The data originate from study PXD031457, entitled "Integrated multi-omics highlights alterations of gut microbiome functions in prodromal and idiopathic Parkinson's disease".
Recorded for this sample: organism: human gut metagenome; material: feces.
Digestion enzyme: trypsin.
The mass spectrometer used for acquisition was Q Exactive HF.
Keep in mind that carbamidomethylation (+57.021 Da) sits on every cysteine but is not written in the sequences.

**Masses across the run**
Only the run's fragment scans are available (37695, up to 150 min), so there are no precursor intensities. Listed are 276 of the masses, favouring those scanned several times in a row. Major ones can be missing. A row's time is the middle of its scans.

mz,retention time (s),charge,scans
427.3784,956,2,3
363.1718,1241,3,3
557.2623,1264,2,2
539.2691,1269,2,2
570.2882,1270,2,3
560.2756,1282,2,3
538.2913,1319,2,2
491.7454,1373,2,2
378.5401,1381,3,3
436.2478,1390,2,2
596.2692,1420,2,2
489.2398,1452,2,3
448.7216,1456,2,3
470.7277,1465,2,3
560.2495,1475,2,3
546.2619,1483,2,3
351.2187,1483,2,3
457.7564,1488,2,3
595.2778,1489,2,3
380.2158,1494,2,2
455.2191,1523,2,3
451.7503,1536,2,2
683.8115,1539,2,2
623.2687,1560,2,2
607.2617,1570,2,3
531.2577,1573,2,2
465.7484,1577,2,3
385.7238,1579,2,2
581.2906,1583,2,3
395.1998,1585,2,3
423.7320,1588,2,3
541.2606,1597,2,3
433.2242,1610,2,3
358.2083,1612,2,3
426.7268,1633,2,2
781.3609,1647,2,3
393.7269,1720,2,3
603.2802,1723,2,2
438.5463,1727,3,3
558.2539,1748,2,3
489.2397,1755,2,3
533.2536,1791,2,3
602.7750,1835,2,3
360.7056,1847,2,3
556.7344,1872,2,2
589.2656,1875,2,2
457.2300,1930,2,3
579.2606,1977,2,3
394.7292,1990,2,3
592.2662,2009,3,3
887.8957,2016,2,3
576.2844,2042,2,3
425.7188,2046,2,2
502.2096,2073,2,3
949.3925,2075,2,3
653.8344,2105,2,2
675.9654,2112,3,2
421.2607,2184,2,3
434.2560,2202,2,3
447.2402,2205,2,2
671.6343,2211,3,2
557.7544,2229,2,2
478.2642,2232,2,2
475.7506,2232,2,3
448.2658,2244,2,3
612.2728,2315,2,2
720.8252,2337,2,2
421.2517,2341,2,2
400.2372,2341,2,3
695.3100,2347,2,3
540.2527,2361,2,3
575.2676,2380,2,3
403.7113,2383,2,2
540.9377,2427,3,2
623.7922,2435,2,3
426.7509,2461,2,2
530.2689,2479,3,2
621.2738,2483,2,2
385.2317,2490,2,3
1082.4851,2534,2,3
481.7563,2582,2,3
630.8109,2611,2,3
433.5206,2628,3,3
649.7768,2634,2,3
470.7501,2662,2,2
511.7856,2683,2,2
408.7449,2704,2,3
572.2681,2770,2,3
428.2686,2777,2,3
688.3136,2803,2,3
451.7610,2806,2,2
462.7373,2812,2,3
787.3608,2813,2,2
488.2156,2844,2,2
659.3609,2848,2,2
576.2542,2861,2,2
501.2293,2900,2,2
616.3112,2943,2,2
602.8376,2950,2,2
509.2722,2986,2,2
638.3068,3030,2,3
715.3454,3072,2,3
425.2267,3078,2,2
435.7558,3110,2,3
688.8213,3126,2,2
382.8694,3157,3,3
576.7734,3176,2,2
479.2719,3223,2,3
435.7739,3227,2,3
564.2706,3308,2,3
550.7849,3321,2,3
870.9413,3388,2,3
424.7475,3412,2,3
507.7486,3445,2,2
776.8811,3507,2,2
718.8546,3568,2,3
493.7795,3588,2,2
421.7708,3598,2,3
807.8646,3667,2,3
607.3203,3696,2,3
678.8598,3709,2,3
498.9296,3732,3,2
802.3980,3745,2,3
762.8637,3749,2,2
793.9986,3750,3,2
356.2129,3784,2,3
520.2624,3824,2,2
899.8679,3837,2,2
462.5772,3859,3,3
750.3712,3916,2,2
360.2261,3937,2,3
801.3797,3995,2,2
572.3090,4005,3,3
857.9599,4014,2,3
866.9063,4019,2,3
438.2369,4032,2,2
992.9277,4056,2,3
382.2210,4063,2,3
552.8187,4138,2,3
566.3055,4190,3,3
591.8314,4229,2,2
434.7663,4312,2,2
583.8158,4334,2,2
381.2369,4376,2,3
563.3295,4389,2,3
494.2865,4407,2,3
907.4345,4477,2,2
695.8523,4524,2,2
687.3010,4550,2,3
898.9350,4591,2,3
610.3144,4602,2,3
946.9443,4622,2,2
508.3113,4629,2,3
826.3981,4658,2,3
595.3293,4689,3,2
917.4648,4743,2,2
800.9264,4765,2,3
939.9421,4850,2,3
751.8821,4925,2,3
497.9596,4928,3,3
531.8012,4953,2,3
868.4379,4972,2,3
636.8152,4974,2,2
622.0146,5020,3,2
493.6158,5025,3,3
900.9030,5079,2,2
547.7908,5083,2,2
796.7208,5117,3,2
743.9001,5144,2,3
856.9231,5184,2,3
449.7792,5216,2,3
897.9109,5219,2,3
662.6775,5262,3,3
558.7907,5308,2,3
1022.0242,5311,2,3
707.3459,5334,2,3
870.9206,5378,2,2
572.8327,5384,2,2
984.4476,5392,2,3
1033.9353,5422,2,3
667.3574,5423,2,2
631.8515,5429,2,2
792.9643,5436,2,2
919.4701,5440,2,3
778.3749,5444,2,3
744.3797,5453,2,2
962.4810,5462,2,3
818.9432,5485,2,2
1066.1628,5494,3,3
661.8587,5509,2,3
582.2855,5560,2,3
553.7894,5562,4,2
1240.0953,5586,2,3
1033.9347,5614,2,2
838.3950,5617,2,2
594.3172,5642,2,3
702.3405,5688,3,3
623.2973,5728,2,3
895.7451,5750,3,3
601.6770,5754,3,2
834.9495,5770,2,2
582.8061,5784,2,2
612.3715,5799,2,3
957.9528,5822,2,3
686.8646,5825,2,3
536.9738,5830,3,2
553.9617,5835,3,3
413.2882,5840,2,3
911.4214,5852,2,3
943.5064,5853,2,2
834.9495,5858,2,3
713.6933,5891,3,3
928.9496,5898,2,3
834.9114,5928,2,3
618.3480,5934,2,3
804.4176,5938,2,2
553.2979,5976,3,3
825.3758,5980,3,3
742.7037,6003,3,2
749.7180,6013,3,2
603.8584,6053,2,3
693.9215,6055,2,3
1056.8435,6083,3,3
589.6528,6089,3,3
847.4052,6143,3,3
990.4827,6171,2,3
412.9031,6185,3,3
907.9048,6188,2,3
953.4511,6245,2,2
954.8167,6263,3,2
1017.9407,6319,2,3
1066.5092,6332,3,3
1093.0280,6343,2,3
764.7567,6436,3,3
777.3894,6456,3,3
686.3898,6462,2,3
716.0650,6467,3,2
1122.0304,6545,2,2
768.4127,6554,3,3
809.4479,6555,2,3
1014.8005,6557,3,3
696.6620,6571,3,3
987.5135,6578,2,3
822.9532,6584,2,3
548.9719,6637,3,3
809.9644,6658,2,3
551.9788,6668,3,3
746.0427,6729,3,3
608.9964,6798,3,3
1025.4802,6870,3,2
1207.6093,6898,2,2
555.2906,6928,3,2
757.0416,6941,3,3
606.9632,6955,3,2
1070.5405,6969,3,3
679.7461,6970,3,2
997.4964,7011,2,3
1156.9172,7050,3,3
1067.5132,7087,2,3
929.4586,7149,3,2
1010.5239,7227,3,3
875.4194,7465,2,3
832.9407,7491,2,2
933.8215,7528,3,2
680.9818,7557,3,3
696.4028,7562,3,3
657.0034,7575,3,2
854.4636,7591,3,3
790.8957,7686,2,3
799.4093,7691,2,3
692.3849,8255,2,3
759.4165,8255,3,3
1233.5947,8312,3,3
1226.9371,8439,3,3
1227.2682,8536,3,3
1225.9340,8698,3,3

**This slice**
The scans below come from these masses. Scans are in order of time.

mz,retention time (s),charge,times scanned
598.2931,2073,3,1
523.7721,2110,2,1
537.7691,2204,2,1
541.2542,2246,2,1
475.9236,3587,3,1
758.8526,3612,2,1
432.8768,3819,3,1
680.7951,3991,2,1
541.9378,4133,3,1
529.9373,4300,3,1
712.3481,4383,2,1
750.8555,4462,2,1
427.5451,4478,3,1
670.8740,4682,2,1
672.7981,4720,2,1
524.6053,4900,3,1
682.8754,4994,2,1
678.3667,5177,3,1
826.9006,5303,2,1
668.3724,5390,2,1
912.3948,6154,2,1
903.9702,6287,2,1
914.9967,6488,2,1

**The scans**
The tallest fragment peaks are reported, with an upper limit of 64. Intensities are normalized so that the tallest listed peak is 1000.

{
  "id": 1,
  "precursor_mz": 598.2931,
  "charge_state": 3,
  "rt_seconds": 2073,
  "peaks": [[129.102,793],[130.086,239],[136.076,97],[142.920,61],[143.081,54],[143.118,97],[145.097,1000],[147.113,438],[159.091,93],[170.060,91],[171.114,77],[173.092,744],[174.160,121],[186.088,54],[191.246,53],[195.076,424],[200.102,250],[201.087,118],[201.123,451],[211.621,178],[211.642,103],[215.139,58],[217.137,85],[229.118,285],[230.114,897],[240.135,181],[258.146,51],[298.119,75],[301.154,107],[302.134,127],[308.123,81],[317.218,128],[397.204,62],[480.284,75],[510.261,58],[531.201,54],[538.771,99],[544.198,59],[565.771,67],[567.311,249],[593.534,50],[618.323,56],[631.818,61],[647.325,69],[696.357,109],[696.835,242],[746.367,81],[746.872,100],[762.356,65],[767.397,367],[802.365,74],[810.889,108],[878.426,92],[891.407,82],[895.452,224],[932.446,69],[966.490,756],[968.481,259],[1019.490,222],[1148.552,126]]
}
Call: TAEVMIEKEDNEKEK
Conf.: almost certain, 99%
Assigned peaks: y1+ = 147.11, y5+ = 647.33, y6+ = 762.36, y7+ = 891.41, y8+ = 1019.49, y8++ = 510.26, y9+ = 1148.55, y11++ = 696.84, y12++ = 746.37, y13++ = 810.89, b2+ = 173.09, b3+ = 302.13, y1-H2O+ = 129.10, y1-NH3+ = 130.09, y2-H2O+ = 258.15, y9-H2O++ = 565.77, y13-NH3++ = 802.37, a2+ = 145.10, y12++ isotope = 746.87

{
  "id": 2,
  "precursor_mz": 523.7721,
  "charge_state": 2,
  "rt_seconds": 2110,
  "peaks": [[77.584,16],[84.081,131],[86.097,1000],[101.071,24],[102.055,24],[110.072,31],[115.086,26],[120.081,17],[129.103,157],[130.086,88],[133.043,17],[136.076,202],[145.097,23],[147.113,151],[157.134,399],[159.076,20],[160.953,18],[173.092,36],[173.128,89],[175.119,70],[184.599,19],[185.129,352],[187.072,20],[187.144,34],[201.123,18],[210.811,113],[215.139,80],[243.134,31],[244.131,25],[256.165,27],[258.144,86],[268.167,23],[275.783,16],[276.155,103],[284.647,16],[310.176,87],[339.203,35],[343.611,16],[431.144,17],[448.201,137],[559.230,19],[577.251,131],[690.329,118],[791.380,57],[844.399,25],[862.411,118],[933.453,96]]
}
Call: LAATLEGDEK
Conf.: almost certain, 99%
Assigned peaks: y1+ = 147.11, y2+ = 276.16, y4+ = 448.20, y5+ = 577.25, y6+ = 690.33, y7+ = 791.38, y8+ = 862.41, y9+ = 933.45, b2+ = 185.13, b3+ = 256.17, y1-H2O+ = 129.10, y1-NH3+ = 130.09, y2-H2O+ = 258.14, y5-H2O+ = 559.23, y8-H2O+ = 844.40, b4-H2O+ = 339.20, a2+ = 157.13, AT-CO internal = 145.10, EG-CO internal = 159.08, AT internal = 173.09, EG internal = 187.07, TL-CO internal = 187.14, TL internal = 215.14, LE internal = 243.13, AAT internal = 244.13, K-NH3 immonium = 84.08, L/I immonium = 86.10, E immonium = 102.06

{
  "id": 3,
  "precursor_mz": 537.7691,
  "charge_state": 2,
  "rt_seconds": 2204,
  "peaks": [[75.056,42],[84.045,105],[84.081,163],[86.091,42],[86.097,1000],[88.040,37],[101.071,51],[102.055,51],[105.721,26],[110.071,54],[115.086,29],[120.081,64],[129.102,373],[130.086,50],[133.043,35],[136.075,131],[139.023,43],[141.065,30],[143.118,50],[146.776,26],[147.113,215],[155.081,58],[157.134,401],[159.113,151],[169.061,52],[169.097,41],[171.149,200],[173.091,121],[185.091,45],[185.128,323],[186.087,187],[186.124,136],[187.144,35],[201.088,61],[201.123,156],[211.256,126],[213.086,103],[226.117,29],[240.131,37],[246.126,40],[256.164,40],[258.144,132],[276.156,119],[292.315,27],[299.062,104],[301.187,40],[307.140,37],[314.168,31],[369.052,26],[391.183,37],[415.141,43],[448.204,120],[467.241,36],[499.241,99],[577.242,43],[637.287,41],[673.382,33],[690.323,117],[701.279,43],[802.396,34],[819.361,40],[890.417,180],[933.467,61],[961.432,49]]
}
Against scan 2, the neutral mass is about 27.99 Da heavier. Shared peaks include that scan's b2+, b3+, y1+, y2+, y4+, y5+ and y6+. Shifted by that mass: that scan's y7+ to 819.36, y8+ to 890.42, y9+ to 961.43.
Call: LAAT(fo)LEGDEK
Conf.: highly likely, 90%
Assigned peaks: y1+ = 147.11, y2+ = 276.16, y3+ = 391.18, y4+ = 448.20, y5+ = 577.24, y6+ = 690.32, y7+ = 819.36, y8+ = 890.42, y9+ = 961.43, b2+ = 185.13, b3+ = 256.16, y1-H2O+ = 129.10, y1-NH3+ = 130.09, y2-H2O+ = 258.14, a2+ = 157.13, AT(fo)-CO internal = 173.09, AT(fo) internal = 201.09, AT(fo)L internal = 314.17, E-H2O immonium = 84.05, K-NH3 immonium = 84.08, L/I immonium = 86.10, D immonium = 88.04, E immonium = 102.06

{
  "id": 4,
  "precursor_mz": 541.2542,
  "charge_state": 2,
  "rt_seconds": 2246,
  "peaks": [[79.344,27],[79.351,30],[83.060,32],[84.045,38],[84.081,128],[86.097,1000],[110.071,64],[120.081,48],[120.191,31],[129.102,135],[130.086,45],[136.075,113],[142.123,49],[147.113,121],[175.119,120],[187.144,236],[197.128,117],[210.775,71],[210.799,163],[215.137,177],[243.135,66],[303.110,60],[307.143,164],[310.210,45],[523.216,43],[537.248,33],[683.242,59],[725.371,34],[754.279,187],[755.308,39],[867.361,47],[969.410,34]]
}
Call: ITLACTDCK
Conf.: almost certain, 99%
Assigned peaks: y1+ = 147.11, y2+ = 307.14, y4+ = 523.22, y5+ = 683.24, y6+ = 754.28, y7+ = 867.36, b2+ = 215.14, y1-H2O+ = 129.10, y1-NH3+ = 130.09, b2-H2O+ = 197.13, b3-H2O+ = 310.21, a2+ = 187.14, K-NH3 immonium = 84.08, L/I immonium = 86.10

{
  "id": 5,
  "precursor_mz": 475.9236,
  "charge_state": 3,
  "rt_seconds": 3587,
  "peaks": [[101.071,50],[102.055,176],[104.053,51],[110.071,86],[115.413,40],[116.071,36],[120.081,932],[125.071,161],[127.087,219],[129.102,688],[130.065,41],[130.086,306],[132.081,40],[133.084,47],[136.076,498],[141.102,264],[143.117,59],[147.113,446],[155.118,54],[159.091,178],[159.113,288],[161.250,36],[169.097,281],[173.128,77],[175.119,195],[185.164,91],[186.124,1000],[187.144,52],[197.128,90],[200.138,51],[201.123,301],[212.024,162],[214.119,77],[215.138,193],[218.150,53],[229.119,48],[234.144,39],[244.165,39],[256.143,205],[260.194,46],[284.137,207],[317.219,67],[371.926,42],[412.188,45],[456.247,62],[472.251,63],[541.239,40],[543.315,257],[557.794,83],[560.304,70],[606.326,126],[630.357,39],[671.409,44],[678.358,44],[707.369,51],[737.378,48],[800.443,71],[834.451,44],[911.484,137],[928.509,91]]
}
Call: NVPWQEKPEGLK picked at isotope +1
Conf.: almost certain, 99%
Assigned peaks: y1+ = 147.11, y2+ = 260.19, y3+ = 317.22, y3++ = 159.11, y5+ = 543.32, y6+ = 671.41, y7+ = 800.44, y8+ = 928.51, y9++ = 557.79, y10++ = 606.33, b2+ = 214.12, y1-H2O+ = 129.10, y1-NH3+ = 130.09, y8-NH3+ = 911.48, y8-NH3++ = 456.25, a2+ = 186.12, PWQE internal = 541.24, Q immonium = 101.07, E immonium = 102.06, W immonium = 159.09

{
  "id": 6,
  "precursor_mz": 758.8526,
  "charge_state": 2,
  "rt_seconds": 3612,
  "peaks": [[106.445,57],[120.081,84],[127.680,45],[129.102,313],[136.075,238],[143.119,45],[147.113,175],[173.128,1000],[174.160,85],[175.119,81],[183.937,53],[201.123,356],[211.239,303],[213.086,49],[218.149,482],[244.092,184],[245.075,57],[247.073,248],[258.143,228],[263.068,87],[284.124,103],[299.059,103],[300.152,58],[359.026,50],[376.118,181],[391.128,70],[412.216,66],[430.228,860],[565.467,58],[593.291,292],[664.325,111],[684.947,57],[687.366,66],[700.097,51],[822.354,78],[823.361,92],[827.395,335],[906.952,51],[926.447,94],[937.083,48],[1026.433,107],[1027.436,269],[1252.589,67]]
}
Call: SIGADM(ox)VYAYPDAK
Conf.: almost certain, 99%
Assigned peaks: y1+ = 147.11, y2+ = 218.15, y4+ = 430.23, y5+ = 593.29, y6+ = 664.33, y7+ = 827.40, y8+ = 926.45, b2+ = 201.12, b3+ = 258.14, y1-H2O+ = 129.10, y4-H2O+ = 412.22, a2+ = 173.13, PD internal = 213.09, GAD internal = 244.09, DM(ox) internal = 263.07, PDA internal = 284.12, GADM(ox) internal = 391.13, Y immonium = 136.08

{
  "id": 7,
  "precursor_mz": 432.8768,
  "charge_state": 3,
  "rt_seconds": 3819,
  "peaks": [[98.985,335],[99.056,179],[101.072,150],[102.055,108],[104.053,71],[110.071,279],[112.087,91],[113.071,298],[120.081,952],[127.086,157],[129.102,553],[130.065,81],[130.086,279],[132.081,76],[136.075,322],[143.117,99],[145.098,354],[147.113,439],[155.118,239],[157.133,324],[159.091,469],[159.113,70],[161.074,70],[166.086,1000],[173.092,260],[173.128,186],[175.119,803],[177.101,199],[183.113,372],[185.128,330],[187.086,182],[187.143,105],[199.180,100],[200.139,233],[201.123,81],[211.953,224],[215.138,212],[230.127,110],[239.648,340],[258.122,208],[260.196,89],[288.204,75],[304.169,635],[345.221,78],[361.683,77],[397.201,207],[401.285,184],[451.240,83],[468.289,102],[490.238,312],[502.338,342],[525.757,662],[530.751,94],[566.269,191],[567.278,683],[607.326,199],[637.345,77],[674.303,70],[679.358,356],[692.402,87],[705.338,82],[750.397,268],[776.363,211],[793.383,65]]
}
Call: VM(ox)AWADEFRR
Conf.: almost certain, 99%
Assigned peaks: y1+ = 175.12, y3++ = 239.65, y4+ = 607.33, y4++ = 304.17, y5++ = 361.68, y6++ = 397.20, y7++ = 490.24, y8++ = 525.76, y5-NH3+ = 705.34, y6-NH3+ = 776.36, b2-CH4SO+ = 183.11, E immonium = 102.06, M immonium = 104.05, R-NH3 immonium = 112.09, F immonium = 120.08, W immonium = 159.09

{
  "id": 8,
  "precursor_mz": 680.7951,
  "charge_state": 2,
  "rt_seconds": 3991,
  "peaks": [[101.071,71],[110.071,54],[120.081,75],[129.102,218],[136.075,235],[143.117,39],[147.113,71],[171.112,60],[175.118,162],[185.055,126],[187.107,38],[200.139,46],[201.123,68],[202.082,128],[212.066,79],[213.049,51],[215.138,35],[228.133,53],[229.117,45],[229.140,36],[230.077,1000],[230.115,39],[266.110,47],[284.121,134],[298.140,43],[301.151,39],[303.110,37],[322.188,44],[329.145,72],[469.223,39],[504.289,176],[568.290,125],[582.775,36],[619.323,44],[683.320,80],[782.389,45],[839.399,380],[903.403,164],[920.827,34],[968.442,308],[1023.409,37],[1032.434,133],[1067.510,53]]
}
Call: DNVEGYDVM(ox)FR
Conf.: almost certain, 99%
Assigned peaks: y1+ = 175.12, y2+ = 322.19, y3+ = 469.22, y4+ = 568.29, y5+ = 683.32, y7+ = 903.40, y8+ = 1032.43, b2+ = 230.08, b3+ = 329.15, y4-CH4SO+ = 504.29, y5-CH4SO+ = 619.32, y6-CH4SO+ = 782.39, y7-CH4SO+ = 839.40, y8-CH4SO+ = 968.44, y9-CH4SO+ = 1067.51, b2-H2O+ = 212.07, b2-NH3+ = 213.05, a2+ = 202.08, a3+ = 301.15, VE-CO internal = 201.12, VE internal = 229.12, F immonium = 120.08, Y immonium = 136.08

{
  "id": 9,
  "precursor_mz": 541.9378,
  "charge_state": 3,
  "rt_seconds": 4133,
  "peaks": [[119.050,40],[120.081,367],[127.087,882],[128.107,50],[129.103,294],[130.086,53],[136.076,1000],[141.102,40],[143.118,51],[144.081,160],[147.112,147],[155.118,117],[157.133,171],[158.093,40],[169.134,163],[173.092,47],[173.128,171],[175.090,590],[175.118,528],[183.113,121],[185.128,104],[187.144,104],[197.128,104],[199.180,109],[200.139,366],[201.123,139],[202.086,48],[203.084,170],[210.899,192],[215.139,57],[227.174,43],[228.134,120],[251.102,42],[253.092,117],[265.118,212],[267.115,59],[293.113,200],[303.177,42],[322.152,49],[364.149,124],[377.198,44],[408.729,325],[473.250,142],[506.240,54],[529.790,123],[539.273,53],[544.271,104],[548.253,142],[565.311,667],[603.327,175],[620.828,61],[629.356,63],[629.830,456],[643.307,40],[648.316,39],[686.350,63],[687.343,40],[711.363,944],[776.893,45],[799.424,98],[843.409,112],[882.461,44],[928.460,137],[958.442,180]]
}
Call: AMYEALEGRPMTVR
Conf.: almost certain, 99%
Assigned peaks: y1+ = 175.12, y5+ = 603.33, y7++ = 408.73, y8++ = 473.25, y9++ = 529.79, y10++ = 565.31, y11++ = 629.83, y12++ = 711.36, b2+ = 203.08, y1-NH3+ = 158.09, y7-NH3+ = 799.42, y8-NH3+ = 928.46, y11-H2O++ = 620.83, a2+ = 175.09, AL-CO internal = 157.13, TV-CO internal = 173.13, TV-H2O internal = 183.11, AL internal = 185.13, TV internal = 201.12, YE-CO internal = 265.12, YE internal = 293.11, YEA internal = 364.15, Y immonium = 136.08

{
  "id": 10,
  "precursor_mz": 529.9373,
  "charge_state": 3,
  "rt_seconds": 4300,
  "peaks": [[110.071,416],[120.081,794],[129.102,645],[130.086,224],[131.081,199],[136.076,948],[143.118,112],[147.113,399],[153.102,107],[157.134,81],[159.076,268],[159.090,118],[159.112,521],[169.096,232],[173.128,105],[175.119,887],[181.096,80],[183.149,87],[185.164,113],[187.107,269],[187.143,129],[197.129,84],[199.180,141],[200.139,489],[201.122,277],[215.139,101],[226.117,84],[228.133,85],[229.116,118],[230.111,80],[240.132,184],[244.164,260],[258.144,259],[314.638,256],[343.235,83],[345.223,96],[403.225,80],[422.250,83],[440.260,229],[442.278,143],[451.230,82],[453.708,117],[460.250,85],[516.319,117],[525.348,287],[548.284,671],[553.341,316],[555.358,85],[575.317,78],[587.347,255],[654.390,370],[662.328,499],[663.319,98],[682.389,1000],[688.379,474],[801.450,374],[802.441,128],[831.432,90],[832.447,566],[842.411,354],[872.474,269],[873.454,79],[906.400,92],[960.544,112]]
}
Call: RPVSLEPM(ox)NPFER
Conf.: almost certain, 99%
Assigned peaks: y1+ = 175.12, y3+ = 451.23, y3++ = 226.12, y4+ = 548.28, y5+ = 662.33, y7+ = 906.40, y7++ = 453.71, b4+ = 440.26, b5+ = 553.34, b6+ = 682.39, y7-CH4SO+ = 842.41, b4-H2O+ = 422.25, a5+ = 525.35, a6+ = 654.39, F immonium = 120.08

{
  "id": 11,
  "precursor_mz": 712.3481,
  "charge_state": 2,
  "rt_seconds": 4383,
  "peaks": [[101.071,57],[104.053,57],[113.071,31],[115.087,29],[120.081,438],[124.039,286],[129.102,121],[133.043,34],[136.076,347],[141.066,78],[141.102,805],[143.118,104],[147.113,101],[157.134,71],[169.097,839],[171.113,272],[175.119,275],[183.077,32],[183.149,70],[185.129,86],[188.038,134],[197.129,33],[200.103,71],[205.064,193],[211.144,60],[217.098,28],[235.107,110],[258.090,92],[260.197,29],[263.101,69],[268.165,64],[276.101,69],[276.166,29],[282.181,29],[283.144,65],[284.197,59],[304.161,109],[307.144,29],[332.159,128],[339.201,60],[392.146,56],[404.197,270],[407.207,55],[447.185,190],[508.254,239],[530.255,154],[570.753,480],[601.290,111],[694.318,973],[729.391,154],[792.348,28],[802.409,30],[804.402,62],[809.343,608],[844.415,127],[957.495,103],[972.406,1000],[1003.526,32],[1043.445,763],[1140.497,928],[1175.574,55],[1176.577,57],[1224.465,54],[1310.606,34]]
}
Call: LGLPAYDGETMTR
Conf.: almost certain, 99%
Assigned peaks: y1+ = 175.12, y2+ = 276.17, y3+ = 407.21, y4+ = 508.25, y6+ = 694.32, y7+ = 809.34, y8+ = 972.41, y9+ = 1043.45, y10+ = 1140.50, y10++ = 570.75, y12+ = 1310.61, b2+ = 171.11, b3+ = 284.20, a2+ = 143.12, PA-CO internal = 141.10, PA internal = 169.10, LP-CO internal = 183.15, LP internal = 211.14, AY internal = 235.11, GLP internal = 268.17, LPA internal = 282.18, PAY internal = 332.16, GLPA internal = 339.20, PAYD internal = 447.19, M immonium = 104.05, Y immonium = 136.08

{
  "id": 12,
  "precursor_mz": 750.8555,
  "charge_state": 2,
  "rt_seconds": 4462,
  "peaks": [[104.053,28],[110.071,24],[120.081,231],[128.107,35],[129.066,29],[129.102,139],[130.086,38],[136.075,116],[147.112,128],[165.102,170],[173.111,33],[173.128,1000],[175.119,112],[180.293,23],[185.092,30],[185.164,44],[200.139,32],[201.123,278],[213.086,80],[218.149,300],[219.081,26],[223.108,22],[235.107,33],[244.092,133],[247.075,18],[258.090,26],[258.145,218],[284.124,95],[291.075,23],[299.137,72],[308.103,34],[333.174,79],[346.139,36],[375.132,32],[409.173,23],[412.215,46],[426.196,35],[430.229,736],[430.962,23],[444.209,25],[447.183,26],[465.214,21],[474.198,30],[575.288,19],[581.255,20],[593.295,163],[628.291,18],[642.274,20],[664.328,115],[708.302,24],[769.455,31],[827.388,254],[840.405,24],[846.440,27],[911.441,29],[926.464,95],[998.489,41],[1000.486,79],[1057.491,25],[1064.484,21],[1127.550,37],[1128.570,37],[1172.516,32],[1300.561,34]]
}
Compared with scan 6, this peptide measures about 15.99 Da lighter. The peaks in common include scan 6's b3+, y1+, y2+, y4+, y5+, y6+, y7+ and y8+.
Call: SIGADMVYAYPDAK
Conf.: almost certain, 99%
Assigned peaks: y1+ = 147.11, y2+ = 218.15, y3+ = 333.17, y4+ = 430.23, y5+ = 593.30, y6+ = 664.33, y7+ = 827.39, y8+ = 926.46, y9+ = 1057.49, y10+ = 1172.52, b2+ = 201.12, b3+ = 258.15, b5+ = 444.21, y1-H2O+ = 129.10, y1-NH3+ = 130.09, y2-H2O+ = 200.14, y4-H2O+ = 412.22, y5-H2O+ = 575.29, y12-NH3++ = 642.27, b5-H2O+ = 426.20, a2+ = 173.13, GA internal = 129.07, PD-CO internal = 185.09, PD internal = 213.09, DM-CO internal = 219.08, YA internal = 235.11, GAD internal = 244.09, DM internal = 247.08, PDA internal = 284.12, DMV internal = 346.14, GADM internal = 375.13, AYPD internal = 447.18, MVYA internal = 465.21, M immonium = 104.05, Y immonium = 136.08

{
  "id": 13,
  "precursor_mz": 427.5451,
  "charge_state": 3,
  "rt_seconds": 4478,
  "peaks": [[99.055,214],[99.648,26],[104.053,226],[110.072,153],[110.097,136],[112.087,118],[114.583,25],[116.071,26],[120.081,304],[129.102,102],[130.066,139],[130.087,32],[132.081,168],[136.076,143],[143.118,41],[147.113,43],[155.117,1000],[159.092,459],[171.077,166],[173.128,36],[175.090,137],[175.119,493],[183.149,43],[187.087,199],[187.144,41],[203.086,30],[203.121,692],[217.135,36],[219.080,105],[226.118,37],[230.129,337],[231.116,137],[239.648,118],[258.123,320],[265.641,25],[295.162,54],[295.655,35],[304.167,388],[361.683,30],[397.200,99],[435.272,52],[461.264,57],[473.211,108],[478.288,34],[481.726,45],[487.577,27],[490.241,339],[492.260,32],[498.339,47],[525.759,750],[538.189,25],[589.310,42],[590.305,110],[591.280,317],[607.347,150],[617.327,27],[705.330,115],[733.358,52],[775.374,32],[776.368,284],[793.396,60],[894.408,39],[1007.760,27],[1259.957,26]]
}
Relative to scan 7, this peptide measures about 16.00 Da lighter. Shared peaks include scan 7's y1+, y3++, y4++, y5++, y6++, y7++ and y8++.
Call: VMAWADEFRR
Conf.: almost certain, 99%
Assigned peaks: y1+ = 175.12, y3+ = 478.29, y3++ = 239.65, y4++ = 304.17, y5++ = 361.68, y6+ = 793.40, y6++ = 397.20, y7++ = 490.24, y8++ = 525.76, y9++ = 591.28, b2+ = 231.12, y3-NH3+ = 461.26, y4-NH3+ = 590.31, y4-H2O++ = 295.16, y4-NH3++ = 295.66, y5-NH3+ = 705.33, y6-NH3+ = 776.37, y7-NH3++ = 481.73, a2+ = 203.12, MA-CO internal = 175.09, MA internal = 203.09, AW-CO internal = 230.13, AW internal = 258.12, M immonium = 104.05, R-NH3 immonium = 112.09, F immonium = 120.08, W immonium = 159.09

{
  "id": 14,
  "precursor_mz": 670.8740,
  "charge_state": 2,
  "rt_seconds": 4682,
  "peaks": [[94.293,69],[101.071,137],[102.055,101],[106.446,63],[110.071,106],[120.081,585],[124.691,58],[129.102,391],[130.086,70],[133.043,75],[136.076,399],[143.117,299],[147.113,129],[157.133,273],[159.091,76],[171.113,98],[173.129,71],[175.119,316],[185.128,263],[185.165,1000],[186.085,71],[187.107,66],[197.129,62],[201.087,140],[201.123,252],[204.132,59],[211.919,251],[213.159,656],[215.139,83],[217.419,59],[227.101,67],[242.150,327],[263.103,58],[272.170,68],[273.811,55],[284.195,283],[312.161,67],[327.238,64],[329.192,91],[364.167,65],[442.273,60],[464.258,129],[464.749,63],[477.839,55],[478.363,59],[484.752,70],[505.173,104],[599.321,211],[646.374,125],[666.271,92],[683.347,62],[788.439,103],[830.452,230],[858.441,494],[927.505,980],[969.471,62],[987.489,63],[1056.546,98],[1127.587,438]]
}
Call: VIAEPSGMLIGPR picked at isotope +1
Conf.: almost certain, 99%
Assigned peaks: y1+ = 175.12, y2+ = 272.17, y3+ = 329.19, y4+ = 442.27, y8+ = 830.45, y9+ = 927.51, y9++ = 464.26, y10+ = 1056.55, y11+ = 1127.59, b2+ = 213.16, b3+ = 284.20, a2+ = 185.17, IG-CO internal = 143.12, IA-CO internal = 157.13, IG internal = 171.11, IA internal = 185.13, AE internal = 201.09, EP internal = 227.10, PSGMLI internal = 599.32, E immonium = 102.06

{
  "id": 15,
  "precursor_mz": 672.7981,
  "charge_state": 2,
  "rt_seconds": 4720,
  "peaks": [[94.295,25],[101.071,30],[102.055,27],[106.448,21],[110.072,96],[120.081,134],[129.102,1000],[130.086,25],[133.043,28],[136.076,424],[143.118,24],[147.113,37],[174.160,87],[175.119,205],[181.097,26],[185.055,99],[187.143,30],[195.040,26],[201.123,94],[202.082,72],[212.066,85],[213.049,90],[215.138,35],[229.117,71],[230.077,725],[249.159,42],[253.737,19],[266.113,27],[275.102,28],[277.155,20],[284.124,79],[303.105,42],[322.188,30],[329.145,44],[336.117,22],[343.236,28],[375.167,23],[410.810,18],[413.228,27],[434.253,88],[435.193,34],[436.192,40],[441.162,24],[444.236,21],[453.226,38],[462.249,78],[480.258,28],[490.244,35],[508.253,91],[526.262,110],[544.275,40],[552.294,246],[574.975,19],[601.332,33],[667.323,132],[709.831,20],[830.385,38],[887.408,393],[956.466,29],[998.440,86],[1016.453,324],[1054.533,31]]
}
Against scan 8, the neutral mass is about 15.99 Da lighter. Recurring here: that scan's b2+, b3+, y1+ and y2+. Shifted by that mass: that scan's y3+ to 453.23, y4+ to 552.29, y5+ to 667.32, y7+ to 887.41, y8+ to 1016.45.
Call: DNVEGYDVMFR
Conf.: almost certain, 99%
Assigned peaks: y1+ = 175.12, y2+ = 322.19, y3+ = 453.23, y4+ = 552.29, y5+ = 667.32, y6+ = 830.39, y7+ = 887.41, y8+ = 1016.45, b2+ = 230.08, b3+ = 329.15, y8-H2O+ = 998.44, b2-H2O+ = 212.07, b2-NH3+ = 213.05, b4-NH3+ = 441.16, a2+ = 202.08, VE-CO internal = 201.12, VE internal = 229.12, GYD internal = 336.12, E immonium = 102.06, F immonium = 120.08, Y immonium = 136.08

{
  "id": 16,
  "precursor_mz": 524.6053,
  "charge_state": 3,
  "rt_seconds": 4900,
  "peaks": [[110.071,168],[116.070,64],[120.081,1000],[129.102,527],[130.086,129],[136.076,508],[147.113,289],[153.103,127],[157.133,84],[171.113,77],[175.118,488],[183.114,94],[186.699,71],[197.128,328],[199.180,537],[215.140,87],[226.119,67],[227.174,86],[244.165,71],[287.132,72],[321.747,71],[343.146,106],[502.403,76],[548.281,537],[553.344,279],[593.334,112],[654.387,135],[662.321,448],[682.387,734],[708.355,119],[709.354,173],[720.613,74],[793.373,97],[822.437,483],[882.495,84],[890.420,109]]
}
Against scan 10, this peptide measures about 16.00 Da lighter. Shared peaks include scan 10's b5+, b6+, y1+, y3++, y4+ and y5+. Moved by the same mass: scan 10's y7+ to 890.42.
Call: RPVSLEPMNPFER
Conf.: almost certain, 99%
Assigned peaks: y1+ = 175.12, y3++ = 226.12, y4+ = 548.28, y5+ = 662.32, y6+ = 793.37, y7+ = 890.42, y12++ = 708.36, b5+ = 553.34, b6+ = 682.39, y2-NH3+ = 287.13, PV internal = 197.13, PMN internal = 343.15, F immonium = 120.08

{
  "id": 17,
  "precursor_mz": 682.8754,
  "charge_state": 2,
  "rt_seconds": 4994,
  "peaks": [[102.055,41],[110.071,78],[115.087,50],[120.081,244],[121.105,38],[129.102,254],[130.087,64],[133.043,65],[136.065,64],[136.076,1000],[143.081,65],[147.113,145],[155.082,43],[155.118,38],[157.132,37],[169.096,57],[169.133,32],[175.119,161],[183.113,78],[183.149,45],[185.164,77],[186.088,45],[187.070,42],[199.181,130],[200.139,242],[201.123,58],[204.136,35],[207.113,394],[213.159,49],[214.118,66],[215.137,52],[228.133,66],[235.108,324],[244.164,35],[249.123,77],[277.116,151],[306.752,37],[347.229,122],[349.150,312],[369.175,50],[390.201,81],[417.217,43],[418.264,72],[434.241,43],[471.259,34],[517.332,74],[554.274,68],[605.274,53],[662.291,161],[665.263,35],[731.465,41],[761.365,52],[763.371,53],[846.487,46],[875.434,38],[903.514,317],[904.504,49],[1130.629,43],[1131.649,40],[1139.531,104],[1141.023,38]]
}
Call: YANIGDTIVATVK
Conf.: almost certain, 99%
Assigned peaks: y1+ = 147.11, y3+ = 347.23, y4+ = 418.26, y5+ = 517.33, y7+ = 731.47, y8+ = 846.49, y9+ = 903.51, y11+ = 1130.63, b2+ = 235.11, b3+ = 349.15, y1-H2O+ = 129.10, y1-NH3+ = 130.09, a2+ = 207.11, TV-H2O internal = 183.11, IV-CO internal = 185.16, AN internal = 186.09, NI-CO internal = 200.14, TV internal = 201.12, IV internal = 213.16, TI internal = 215.14, NI internal = 228.13, Y immonium = 136.08

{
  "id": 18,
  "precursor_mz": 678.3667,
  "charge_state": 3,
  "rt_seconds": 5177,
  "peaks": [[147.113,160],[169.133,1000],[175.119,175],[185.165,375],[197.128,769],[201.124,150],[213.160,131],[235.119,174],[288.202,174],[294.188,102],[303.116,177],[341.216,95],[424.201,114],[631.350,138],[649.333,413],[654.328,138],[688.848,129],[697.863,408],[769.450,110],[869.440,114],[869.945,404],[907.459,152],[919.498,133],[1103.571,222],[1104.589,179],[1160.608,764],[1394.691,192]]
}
Call: VPVLETPHGPVFESNAIAR
Conf.: almost certain, 99%
Assigned peaks: y1+ = 175.12, y6+ = 631.35, y8+ = 907.46, y10+ = 1103.57, y11+ = 1160.61, y12++ = 649.33, y13+ = 1394.69, y13++ = 697.86, y16++ = 869.44, b2+ = 197.13, y13-H2O++ = 688.85, a2+ = 169.13, VL-CO internal = 185.17, VL internal = 213.16, PH internal = 235.12

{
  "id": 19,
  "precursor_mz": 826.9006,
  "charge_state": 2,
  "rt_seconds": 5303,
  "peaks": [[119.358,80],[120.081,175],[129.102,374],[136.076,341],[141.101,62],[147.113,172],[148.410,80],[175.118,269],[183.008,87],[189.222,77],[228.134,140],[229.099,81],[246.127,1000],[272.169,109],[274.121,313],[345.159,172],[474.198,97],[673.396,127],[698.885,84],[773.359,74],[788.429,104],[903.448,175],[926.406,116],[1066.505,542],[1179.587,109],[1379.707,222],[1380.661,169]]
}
Call: CIAEIYDDATAAAIR
Conf.: almost certain, 99%
Assigned peaks: y1+ = 175.12, y7+ = 673.40, y8+ = 788.43, y9+ = 903.45, y10+ = 1066.51, y11+ = 1179.59, b2+ = 274.12, b3+ = 345.16, b4+ = 474.20, a2+ = 246.13, Y immonium = 136.08

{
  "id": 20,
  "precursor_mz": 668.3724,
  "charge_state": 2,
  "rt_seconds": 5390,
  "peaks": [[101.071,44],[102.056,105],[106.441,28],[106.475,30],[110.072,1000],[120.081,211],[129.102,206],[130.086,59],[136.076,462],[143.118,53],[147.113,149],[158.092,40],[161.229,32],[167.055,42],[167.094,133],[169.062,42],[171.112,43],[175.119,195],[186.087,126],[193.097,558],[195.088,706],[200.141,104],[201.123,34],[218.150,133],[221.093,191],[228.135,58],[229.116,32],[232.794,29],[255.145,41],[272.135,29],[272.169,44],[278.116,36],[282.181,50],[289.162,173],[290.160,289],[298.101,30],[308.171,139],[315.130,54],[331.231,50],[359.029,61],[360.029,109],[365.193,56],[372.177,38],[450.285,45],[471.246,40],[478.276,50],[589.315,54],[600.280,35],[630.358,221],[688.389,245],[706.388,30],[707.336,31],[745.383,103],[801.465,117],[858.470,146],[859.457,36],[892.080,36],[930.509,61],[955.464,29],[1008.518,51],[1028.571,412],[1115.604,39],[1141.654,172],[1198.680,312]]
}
Call: HGIGIIDIVENR
Conf.: almost certain, 99%
Assigned peaks: y1+ = 175.12, y2+ = 289.16, y5+ = 630.36, y6+ = 745.38, y7+ = 858.47, y9+ = 1028.57, y10+ = 1141.65, y11+ = 1198.68, b2+ = 195.09, b3+ = 308.17, b4+ = 365.19, b5+ = 478.28, b7+ = 706.39, y1-NH3+ = 158.09, y2-NH3+ = 272.14, b3-H2O+ = 290.16, b8-H2O+ = 801.47, a2+ = 167.09, a5+ = 450.29, GI-CO internal = 143.12, GI internal = 171.11, ID-CO internal = 201.12, GIG internal = 228.14, ID internal = 229.12, E immonium = 102.06, H immonium = 110.07

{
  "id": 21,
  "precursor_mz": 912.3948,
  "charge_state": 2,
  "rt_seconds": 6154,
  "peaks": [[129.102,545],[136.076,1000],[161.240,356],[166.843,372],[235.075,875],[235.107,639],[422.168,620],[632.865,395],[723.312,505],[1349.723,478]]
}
Call: M(ox)SSFGDFISLSDVCDK
Conf.: about even, 60%
Runners-up: anything else, about even, 40%
Assigned peaks: y3+ = 422.17, y6+ = 723.31, b2+ = 235.08, y1-H2O+ = 129.10

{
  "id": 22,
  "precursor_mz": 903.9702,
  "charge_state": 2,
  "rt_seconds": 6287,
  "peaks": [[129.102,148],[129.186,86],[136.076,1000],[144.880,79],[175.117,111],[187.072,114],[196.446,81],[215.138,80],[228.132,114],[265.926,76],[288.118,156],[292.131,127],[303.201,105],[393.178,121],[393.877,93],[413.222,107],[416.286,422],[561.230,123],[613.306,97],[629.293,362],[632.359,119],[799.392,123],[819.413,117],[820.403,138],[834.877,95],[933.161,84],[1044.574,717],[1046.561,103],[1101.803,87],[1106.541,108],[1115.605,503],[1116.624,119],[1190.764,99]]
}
Call: GAYTGEIAPAMLTDIGVK
Conf.: highly likely, 90%
Assigned peaks: y3+ = 303.20, y4+ = 416.29, y6+ = 632.36, y10+ = 1044.57, y11+ = 1115.61, b3+ = 292.13, b4+ = 393.18, y1-H2O+ = 129.10, b6-H2O+ = 561.23, GE internal = 187.07, LT internal = 215.14, TGE internal = 288.12, PAML internal = 413.22, PAMLTD internal = 629.29, Y immonium = 136.08

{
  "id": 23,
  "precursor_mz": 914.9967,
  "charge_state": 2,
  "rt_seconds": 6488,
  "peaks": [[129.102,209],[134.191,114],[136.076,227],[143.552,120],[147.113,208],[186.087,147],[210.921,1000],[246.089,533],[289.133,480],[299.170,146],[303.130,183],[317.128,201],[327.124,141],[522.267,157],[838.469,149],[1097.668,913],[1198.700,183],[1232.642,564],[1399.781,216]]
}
Call: MGGALSNTPATDLGAIVIK
Conf.: highly likely, 90%
Assigned peaks: y1+ = 147.11, y11+ = 1097.67, y12+ = 1198.70, y14+ = 1399.78, b3+ = 246.09, b4+ = 317.13, y1-H2O+ = 129.10, a4+ = 289.13, GGA internal = 186.09, GGAL internal = 299.17, SNT internal = 303.13

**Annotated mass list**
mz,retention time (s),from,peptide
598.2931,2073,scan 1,TAEVMIEKEDNEKEK
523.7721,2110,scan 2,LAATLEGDEK
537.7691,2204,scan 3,LAAT(fo)LEGDEK
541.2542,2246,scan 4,ITLACTDCK
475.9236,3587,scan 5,NVPWQEKPEGLK picked at isotope +1
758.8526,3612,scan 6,SIGADM(ox)VYAYPDAK
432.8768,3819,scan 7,VM(ox)AWADEFRR
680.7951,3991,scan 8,DNVEGYDVM(ox)FR
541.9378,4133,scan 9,AMYEALEGRPMTVR
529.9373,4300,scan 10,RPVSLEPM(ox)NPFER
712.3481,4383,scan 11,LGLPAYDGETMTR
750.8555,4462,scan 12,SIGADMVYAYPDAK
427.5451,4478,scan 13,VMAWADEFRR
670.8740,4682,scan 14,VIAEPSGMLIGPR picked at isotope +1
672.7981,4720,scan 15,DNVEGYDVMFR
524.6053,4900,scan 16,RPVSLEPMNPFER
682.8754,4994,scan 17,YANIGDTIVATVK
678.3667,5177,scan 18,VPVLETPHGPVFESNAIAR
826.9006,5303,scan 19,CIAEIYDDATAAAIR
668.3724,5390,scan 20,HGIGIIDIVENR
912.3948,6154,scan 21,M(ox)SSFGDFISLSDVCDK (uncertain)
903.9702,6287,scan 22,GAYTGEIAPAMLTDIGVK
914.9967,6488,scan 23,MGGALSNTPATDLGAIVIK